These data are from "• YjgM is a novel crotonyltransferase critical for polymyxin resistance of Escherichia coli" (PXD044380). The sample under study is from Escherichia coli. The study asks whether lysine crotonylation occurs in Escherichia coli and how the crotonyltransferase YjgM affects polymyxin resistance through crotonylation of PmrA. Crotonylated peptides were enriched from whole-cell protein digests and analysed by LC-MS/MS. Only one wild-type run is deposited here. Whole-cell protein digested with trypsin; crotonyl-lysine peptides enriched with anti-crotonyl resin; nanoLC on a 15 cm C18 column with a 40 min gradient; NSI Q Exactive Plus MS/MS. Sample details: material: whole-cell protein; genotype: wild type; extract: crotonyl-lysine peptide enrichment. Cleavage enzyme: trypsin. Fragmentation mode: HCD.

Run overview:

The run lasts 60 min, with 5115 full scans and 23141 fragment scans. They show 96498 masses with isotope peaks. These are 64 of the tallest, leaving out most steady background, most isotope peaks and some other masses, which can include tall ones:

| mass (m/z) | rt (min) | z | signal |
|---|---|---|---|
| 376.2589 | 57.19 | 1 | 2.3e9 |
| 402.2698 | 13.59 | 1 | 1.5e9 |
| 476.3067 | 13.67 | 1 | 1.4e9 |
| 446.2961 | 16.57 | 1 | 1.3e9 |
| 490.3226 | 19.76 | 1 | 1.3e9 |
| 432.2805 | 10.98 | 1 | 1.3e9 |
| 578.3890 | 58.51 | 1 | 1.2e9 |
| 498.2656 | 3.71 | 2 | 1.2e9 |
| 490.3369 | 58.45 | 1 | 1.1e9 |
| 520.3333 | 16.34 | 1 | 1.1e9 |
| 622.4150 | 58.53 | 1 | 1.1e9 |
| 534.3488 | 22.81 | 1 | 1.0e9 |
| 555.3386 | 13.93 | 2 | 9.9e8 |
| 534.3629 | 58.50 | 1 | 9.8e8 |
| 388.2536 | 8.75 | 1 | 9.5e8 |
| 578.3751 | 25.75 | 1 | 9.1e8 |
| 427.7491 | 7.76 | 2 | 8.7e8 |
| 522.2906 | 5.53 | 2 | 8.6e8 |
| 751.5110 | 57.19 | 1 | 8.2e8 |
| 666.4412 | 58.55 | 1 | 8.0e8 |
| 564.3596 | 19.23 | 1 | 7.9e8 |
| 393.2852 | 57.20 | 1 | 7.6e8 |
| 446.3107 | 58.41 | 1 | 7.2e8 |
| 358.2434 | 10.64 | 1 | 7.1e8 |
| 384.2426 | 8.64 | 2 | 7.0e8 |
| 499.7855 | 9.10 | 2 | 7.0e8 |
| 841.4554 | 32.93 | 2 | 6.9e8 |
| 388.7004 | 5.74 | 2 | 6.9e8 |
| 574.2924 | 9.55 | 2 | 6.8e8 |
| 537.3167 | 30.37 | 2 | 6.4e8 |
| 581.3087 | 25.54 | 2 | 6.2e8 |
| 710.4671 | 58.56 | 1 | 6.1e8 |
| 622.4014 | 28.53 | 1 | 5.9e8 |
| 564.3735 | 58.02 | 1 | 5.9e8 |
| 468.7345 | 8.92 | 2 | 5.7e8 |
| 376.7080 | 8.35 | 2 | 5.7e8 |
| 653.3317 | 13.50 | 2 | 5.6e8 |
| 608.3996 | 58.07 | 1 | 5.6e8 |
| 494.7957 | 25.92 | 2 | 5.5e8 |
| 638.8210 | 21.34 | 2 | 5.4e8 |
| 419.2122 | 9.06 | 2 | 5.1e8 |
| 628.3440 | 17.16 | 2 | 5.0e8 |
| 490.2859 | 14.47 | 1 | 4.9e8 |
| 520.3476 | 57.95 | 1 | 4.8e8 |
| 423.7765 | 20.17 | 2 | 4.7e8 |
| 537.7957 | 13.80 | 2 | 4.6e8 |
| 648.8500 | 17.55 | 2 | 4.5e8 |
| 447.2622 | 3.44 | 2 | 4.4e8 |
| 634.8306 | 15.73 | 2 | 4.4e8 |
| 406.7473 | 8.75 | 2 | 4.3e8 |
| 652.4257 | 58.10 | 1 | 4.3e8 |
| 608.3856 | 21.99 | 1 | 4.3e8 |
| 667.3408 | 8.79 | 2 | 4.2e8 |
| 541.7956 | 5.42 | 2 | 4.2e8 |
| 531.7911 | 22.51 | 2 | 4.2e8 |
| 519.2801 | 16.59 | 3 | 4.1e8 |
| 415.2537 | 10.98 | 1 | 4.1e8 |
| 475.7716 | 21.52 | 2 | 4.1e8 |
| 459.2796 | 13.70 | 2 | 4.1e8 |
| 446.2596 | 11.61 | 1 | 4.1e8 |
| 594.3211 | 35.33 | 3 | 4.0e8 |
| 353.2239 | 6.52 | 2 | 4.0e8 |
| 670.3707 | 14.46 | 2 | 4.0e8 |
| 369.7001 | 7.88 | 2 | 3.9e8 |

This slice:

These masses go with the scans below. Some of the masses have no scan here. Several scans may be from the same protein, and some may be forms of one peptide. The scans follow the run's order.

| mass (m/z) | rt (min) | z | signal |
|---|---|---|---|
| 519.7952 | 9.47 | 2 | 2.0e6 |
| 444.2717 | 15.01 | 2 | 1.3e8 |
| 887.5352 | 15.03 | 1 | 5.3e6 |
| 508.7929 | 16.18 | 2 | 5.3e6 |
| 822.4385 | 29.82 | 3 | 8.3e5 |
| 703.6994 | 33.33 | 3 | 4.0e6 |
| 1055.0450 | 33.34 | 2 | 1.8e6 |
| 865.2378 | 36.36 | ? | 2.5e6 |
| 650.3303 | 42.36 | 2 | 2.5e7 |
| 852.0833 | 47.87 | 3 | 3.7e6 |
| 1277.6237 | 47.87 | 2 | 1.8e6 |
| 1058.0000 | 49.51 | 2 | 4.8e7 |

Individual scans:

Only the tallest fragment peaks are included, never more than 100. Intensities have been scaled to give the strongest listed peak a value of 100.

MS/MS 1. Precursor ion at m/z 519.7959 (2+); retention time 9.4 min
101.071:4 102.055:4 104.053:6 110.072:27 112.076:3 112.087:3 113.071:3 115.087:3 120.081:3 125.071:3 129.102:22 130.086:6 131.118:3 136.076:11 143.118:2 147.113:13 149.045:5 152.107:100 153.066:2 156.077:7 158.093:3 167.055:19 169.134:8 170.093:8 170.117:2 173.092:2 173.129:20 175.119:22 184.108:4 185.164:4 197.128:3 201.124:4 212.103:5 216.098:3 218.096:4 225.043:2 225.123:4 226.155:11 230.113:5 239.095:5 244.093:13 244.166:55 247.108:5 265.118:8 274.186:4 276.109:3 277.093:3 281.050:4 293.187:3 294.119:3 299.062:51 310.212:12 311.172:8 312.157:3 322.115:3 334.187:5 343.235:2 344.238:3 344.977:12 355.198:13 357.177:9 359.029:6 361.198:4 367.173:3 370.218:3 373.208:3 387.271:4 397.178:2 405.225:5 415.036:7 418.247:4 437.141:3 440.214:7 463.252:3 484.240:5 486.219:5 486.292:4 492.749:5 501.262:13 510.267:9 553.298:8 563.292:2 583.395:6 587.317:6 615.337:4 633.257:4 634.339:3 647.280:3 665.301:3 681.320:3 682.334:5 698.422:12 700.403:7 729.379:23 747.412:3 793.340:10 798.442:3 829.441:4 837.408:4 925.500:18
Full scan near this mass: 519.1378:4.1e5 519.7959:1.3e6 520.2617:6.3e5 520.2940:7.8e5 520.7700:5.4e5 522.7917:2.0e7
Peak assignments: 102.055 = E immonium; 129.102 = y1-18; 130.086 = y1-17; 147.113 = y1; 226.155 = y2-18; 244.166 = y2; 293.187 = b2-17; 310.212 = b2; 355.198 = y3-18; 357.177 = internal NEL; 373.208 = y3; 440.214 = internal K[+68.0262]NE; 463.252 = y7(2+); 486.219 = internal NELE; 486.292 = y4; 553.298 = b4; 615.337 = y5; 729.379 = y6; 925.500 = y7
Peptide call: IK[+68.0262]NELEPK
Confidence: secure, 99%
Alternative assignments: none in contention
Source protein: Glycerophosphodiester phosphodiesterase, periplasmic (glpQ, P09394)

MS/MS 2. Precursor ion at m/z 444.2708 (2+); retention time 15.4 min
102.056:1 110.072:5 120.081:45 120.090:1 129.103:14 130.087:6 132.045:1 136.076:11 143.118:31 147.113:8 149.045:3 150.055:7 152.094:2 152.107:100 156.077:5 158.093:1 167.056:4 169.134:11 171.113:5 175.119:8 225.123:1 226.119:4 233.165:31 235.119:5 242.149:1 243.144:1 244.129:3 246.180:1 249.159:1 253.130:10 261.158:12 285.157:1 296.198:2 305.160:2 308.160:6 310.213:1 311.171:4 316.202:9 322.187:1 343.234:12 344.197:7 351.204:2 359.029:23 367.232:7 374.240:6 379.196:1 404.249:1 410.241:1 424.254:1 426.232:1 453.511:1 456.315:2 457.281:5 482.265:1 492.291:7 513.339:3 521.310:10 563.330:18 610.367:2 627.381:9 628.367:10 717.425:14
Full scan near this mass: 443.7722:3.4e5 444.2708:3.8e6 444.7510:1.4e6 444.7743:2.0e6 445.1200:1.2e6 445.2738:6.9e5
Peak assignments: 120.081 = F immonium; 129.103 = y1-18; 130.087 = y1-17; 143.118 = a2; 147.113 = y1; 171.113 = b2; 243.144 = y2-18; 244.129 = y2-17; 261.158 = y2; 367.232 = b3; 374.240 = y3; 457.281 = internal K[+68.0262]FL; 521.310 = y4; 610.367 = b5-17; 627.381 = b5; 717.425 = y5
Peptide call: AVK[+68.0262]FLNK
Confidence: secure, 99%
Alternative assignments: none in contention
Source protein: Glycerophosphodiester phosphodiesterase, periplasmic (glpQ, P09394)

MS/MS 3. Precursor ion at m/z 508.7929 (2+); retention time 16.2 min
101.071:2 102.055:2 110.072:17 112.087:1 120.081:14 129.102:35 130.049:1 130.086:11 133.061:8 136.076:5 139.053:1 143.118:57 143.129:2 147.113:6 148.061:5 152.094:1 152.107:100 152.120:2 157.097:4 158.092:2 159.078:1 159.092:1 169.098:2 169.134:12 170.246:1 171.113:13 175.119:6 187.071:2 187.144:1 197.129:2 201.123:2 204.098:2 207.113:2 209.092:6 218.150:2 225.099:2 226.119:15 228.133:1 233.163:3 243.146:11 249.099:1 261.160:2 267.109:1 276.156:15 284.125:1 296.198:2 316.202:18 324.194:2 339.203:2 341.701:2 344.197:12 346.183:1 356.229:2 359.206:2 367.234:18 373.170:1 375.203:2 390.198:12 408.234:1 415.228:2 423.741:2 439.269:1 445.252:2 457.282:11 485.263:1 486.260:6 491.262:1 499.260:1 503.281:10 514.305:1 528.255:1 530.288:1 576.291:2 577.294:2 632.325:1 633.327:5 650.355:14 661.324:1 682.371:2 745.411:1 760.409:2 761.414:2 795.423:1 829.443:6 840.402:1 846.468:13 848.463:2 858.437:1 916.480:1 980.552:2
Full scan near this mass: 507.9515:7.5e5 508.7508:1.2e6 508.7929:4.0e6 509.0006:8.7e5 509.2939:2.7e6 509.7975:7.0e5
Relative to scan 2, this peptide measures about 129.04 Da heavier. Shared peaks include that scan's b2 and b3. Moved by the same mass: scan 2's y1 to 276.156 (y2 here), y2 to 390.198 (y3 here), y3 to 503.281 (y4 here), y4 to 650.355 (y5 here), y5 to 846.468 (y6 here).
Peak assignments: 102.055 = E immonium; 120.081 = F immonium; 130.049 = y1-18; 143.118 = a2; 148.061 = y1; 171.113 = b2; 276.156 = y2; 356.229 = internal LNK; 367.234 = b3; 373.170 = y3-17; 375.203 = internal FLN; 390.198 = y3; 415.228 = y6-17(2+); 423.741 = y6(2+); 457.282 = internal K[+68.0262]FL; 486.260 = y4-17; 503.281 = y4; 514.305 = b4; 633.327 = y5-17; 650.355 = y5; 829.443 = y6-17; 846.468 = y6
Peptide call: AVK[+68.0262]FLNKE
Confidence: secure, 99%
Alternative assignments: none in contention
Source protein: Glycerophosphodiester phosphodiesterase, periplasmic (glpQ, P09394)

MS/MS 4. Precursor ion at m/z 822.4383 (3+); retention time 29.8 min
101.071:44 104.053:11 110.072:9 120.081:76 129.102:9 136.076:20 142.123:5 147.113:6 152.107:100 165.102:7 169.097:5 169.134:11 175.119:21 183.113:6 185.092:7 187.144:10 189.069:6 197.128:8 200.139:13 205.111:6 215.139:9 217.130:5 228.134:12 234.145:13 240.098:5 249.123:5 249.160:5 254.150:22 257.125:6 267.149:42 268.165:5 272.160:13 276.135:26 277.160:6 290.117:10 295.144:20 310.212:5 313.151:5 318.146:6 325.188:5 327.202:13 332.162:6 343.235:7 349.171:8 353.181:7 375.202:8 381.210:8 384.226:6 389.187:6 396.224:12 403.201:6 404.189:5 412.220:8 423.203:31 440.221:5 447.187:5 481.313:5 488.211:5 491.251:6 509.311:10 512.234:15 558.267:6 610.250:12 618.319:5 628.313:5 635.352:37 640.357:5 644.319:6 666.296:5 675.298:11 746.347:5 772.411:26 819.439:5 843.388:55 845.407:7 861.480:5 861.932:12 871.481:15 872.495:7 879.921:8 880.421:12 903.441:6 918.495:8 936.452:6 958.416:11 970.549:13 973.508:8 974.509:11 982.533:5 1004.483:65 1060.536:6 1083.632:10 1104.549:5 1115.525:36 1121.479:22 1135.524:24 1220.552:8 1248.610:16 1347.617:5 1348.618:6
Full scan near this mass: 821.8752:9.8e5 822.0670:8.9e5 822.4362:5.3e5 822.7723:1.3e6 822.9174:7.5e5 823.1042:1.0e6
Peak assignments: 101.071 = Q immonium; 104.053 = M immonium; 110.072 = H immonium; 136.076 = Y immonium; 175.119 = y1; 187.144 = a2; 197.128 = b2-18; 215.139 = b2; 254.150 = b3-18; 272.160 = b3; 403.201 = b4; 618.319 = y5-17; 635.352 = y5; 772.411 = y6; 871.481 = y7; 918.495 = y15(2+); 970.549 = y8; 973.508 = y16-18(2+); 1083.632 = y9
Peptide call: LTGMVQDAQQNK[+68.0262]LVVHPYTVR
Confidence: secure, 99%
Alternative assignments: none in contention
Source protein: Glycerophosphodiester phosphodiesterase, periplasmic (glpQ, P09394)

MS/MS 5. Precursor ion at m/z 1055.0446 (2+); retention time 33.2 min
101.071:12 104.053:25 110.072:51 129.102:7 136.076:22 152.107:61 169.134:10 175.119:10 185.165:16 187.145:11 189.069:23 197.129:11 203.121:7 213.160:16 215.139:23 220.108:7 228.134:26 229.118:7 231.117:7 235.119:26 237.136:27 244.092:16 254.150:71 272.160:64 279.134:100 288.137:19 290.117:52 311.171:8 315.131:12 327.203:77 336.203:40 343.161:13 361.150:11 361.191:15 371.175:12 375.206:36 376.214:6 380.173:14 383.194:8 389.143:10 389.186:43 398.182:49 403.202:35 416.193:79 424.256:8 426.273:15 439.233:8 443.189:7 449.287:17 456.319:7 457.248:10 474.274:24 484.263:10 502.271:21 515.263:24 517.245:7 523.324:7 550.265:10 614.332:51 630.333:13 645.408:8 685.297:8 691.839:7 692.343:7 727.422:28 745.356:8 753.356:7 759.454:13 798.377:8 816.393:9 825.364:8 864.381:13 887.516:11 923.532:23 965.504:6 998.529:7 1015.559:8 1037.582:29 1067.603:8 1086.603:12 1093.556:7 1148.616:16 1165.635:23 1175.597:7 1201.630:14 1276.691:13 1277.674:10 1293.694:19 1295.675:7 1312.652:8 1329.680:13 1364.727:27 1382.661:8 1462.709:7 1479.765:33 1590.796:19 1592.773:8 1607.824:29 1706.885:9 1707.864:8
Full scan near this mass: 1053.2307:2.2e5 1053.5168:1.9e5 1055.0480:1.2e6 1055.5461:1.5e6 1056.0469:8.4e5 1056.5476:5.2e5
Compared with scan 4, this peptide measures about 356.22 Da lighter. Shared peaks include that scan's b2, b3 and b4. Shifted by that mass: scan 4's y5 to 279.134 (y2 here), y6 to 416.193 (y3 here), y7 to 515.263 (y4 here), y8 to 614.332 (y5 here), y9 to 727.422 (y6 here).
Peak assignments: 101.071 = Q immonium; 104.053 = M immonium; 110.072 = H immonium; 136.076 = Y immonium; 185.165 = internal LV-28; 187.145 = a2; 189.069 = internal GM; 197.129 = b2-18; 203.121 = internal MV-28; 213.160 = internal LV; 215.139 = b2; 228.134 = internal VQ; 231.117 = internal MV; 235.119 = internal HP; 237.136 = internal VH; 244.092 = internal QD; 254.150 = b3-18; 272.160 = b3; 279.134 = y2; 288.137 = internal GMV; 290.117 = internal TGM; 311.171 = internal NK[+68.0262]; 315.131 = internal QDA; 336.203 = internal VVH; 343.161 = internal VQD; 375.206 = a4; 389.186 = internal TGMV; 398.182 = y3-18; 403.202 = b4; 416.193 = y3; 424.256 = internal NK[+68.0262]L; 439.233 = internal QNK[+68.0262]; 443.189 = internal QDAQ; 449.287 = internal LVVH; 474.274 = a5; 484.263 = b5-18; 502.271 = b5; 515.263 = y4; 523.324 = internal NK[+68.0262]LV; 614.332 = y5; 630.333 = b6; 691.839 = b12(2+); 692.343 = b12(2+) isotope; 727.422 = y6; 745.356 = b7; 798.377 = b8-18; 816.393 = b8; 923.532 = y7; 1037.582 = y8; 1148.616 = y9-17; 1165.635 = y9; 1293.694 = y10; 1364.727 = y11; 1382.661 = b12; 1479.765 = y12; 1590.796 = y13-17; 1607.824 = y13; 1706.885 = y14
Peptide call: LTGMVQDAQQNK[+68.0262]LVVHPY
Confidence: probable, 90%
Alternative assignments: none in contention
Source protein: Glycerophosphodiester phosphodiesterase, periplasmic (glpQ, P09394)

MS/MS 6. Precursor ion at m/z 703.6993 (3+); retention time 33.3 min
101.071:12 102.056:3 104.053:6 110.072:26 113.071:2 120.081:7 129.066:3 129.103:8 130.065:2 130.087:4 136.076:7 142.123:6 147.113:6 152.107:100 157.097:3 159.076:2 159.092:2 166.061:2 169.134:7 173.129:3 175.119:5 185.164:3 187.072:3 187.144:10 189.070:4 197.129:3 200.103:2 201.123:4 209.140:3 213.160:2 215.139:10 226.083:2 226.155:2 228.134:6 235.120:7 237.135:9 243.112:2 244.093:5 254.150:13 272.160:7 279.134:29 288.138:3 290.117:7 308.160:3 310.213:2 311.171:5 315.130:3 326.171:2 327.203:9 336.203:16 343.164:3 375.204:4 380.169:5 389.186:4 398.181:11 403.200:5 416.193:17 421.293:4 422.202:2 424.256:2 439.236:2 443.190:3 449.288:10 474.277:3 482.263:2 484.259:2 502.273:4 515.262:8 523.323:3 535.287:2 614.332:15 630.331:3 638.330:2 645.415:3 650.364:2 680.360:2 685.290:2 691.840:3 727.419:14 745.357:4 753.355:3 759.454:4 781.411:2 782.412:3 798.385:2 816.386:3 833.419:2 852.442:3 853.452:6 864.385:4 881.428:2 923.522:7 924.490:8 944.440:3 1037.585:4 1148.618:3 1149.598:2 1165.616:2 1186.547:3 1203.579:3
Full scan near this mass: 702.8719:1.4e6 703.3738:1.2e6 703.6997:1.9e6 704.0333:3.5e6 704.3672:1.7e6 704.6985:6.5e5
The same neutral mass as scan 5, in a different charge state and at about the same time. The peaks in common include scan 5's y2, y3, y4, y5, y6, y7, y8 and y9.
Peak assignments: 101.071 = Q immonium; 104.053 = M immonium; 110.072 = H immonium; 136.076 = Y immonium; 187.144 = a2; 197.129 = b2-18; 215.139 = b2; 254.150 = b3-18; 272.160 = b3; 279.134 = y2; 288.138 = internal GMV; 290.117 = internal TGM; 315.130 = internal QDA; 336.203 = internal VVH; 375.204 = a4; 389.186 = internal TGMV; 398.181 = y3-18; 403.200 = b4; 416.193 = y3; 424.256 = internal NK[+68.0262]L; 443.190 = internal QDAQ; 449.288 = internal LVVH; 474.277 = a5; 484.259 = b5-18; 502.273 = b5; 515.262 = y4; 523.323 = internal NK[+68.0262]LV; 614.332 = y5; 630.331 = b6; 691.840 = b12(2+); 727.419 = y6; 745.357 = b7; 798.385 = b8-18; 816.386 = b8; 923.522 = y7; 944.440 = b9; 1037.585 = y8; 1148.618 = y9-17; 1165.616 = y9; 1186.547 = b11
Peptide call: LTGMVQDAQQNK[+68.0262]LVVHPY
Confidence: probable, 90%
Alternative assignments: none in contention
Source protein: Glycerophosphodiester phosphodiesterase, periplasmic (glpQ, P09394)

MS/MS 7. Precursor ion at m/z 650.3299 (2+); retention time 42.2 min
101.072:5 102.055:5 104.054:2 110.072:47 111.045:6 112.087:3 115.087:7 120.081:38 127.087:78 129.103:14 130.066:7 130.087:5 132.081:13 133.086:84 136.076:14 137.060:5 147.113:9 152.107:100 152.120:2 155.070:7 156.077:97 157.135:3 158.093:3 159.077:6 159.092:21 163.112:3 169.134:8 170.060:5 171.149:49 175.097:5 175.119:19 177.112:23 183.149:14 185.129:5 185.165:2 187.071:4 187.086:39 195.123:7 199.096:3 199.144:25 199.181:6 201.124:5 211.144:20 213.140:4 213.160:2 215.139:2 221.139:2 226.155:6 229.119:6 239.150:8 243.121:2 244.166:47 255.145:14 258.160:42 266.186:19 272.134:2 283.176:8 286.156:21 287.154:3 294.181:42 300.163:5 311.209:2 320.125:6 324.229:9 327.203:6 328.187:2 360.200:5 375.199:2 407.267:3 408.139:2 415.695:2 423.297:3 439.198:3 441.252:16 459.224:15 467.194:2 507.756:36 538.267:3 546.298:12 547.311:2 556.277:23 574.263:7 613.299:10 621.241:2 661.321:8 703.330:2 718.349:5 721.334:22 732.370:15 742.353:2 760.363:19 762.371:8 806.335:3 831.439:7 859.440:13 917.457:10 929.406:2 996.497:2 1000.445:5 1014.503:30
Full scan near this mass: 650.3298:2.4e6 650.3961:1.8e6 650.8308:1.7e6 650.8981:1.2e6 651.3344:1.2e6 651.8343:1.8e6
Peak assignments: nothing assigned
Peptide call: unknown

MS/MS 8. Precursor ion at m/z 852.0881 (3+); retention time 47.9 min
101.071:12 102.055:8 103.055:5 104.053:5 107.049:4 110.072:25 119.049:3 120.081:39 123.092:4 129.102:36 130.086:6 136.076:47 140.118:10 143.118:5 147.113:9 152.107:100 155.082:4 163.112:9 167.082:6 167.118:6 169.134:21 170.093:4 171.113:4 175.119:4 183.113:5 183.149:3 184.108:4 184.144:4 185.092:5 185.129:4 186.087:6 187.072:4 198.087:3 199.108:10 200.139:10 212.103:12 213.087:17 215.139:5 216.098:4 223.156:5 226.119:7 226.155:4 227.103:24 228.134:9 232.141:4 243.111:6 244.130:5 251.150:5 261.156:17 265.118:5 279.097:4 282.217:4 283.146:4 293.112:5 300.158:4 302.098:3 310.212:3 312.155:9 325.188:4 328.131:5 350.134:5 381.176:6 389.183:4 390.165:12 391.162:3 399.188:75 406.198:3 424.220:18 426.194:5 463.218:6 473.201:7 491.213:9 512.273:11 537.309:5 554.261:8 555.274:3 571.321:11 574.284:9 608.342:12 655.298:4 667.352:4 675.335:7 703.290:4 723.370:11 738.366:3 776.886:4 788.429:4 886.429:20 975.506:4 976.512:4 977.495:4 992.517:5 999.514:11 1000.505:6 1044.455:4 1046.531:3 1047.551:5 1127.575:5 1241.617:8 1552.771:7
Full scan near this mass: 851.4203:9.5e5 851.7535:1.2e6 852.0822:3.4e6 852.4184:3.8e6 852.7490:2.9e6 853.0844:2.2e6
Peak assignments: 101.071 = Q immonium; 102.055 = E immonium; 129.102 = y1-18; 130.086 = y1-17; 136.076 = Y immonium; 147.113 = y1; 244.130 = y2-17; 261.156 = y2; 300.158 = internal DAL; 312.155 = internal PDV; 350.134 = internal YDA; 381.176 = b3-18; 390.165 = internal PEY; 399.188 = b3; 424.220 = y3; 463.218 = internal LYDA; 491.213 = internal PEYT; 512.273 = b4; 537.309 = y4; 554.261 = internal PDVNQ; 608.342 = y5; 703.290 = internal PEYTPD; 723.370 = y6; 738.366 = b6; 776.886 = y13(2+); 886.429 = y7; 999.514 = y8; 1127.575 = y9; 1241.617 = y10; 1552.771 = y13
Peptide call: SDK[+68.0262]LPEYTPDVNQLYDALYNK
Confidence: probable, 90%
Alternative assignments: none in contention
Source protein: Glycerophosphodiester phosphodiesterase, periplasmic (glpQ, P09394)

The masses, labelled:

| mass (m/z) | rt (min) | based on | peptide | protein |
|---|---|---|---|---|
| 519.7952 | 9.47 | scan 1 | IK[+68.0262]NELEPK | glpQ |
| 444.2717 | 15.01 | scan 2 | AVK[+68.0262]FLNK | glpQ |
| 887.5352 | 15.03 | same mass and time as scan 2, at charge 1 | AVK[+68.0262]FLNK | glpQ |
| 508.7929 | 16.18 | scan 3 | AVK[+68.0262]FLNKE | glpQ |
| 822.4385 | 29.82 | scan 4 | LTGMVQDAQQNK[+68.0262]LVVHPYTVR | glpQ |
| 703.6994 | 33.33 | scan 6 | LTGMVQDAQQNK[+68.0262]LVVHPY | glpQ |
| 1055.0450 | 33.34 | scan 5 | LTGMVQDAQQNK[+68.0262]LVVHPY | glpQ |
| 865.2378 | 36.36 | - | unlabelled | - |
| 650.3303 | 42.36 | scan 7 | unlabelled | - |
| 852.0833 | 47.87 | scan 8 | SDK[+68.0262]LPEYTPDVNQLYDALYNK | glpQ |
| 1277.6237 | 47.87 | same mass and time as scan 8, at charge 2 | SDK[+68.0262]LPEYTPDVNQLYDALYNK | glpQ |
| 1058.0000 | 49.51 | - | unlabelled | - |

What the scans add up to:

- Scans 1, 2, 3, 4, 5, 6 and 8: 6 peptides of Glycerophosphodiester phosphodiesterase, periplasmic (glpQ, P09394). These scans cover residues 218-225, 296-337 and 351-358 of its 358 residues.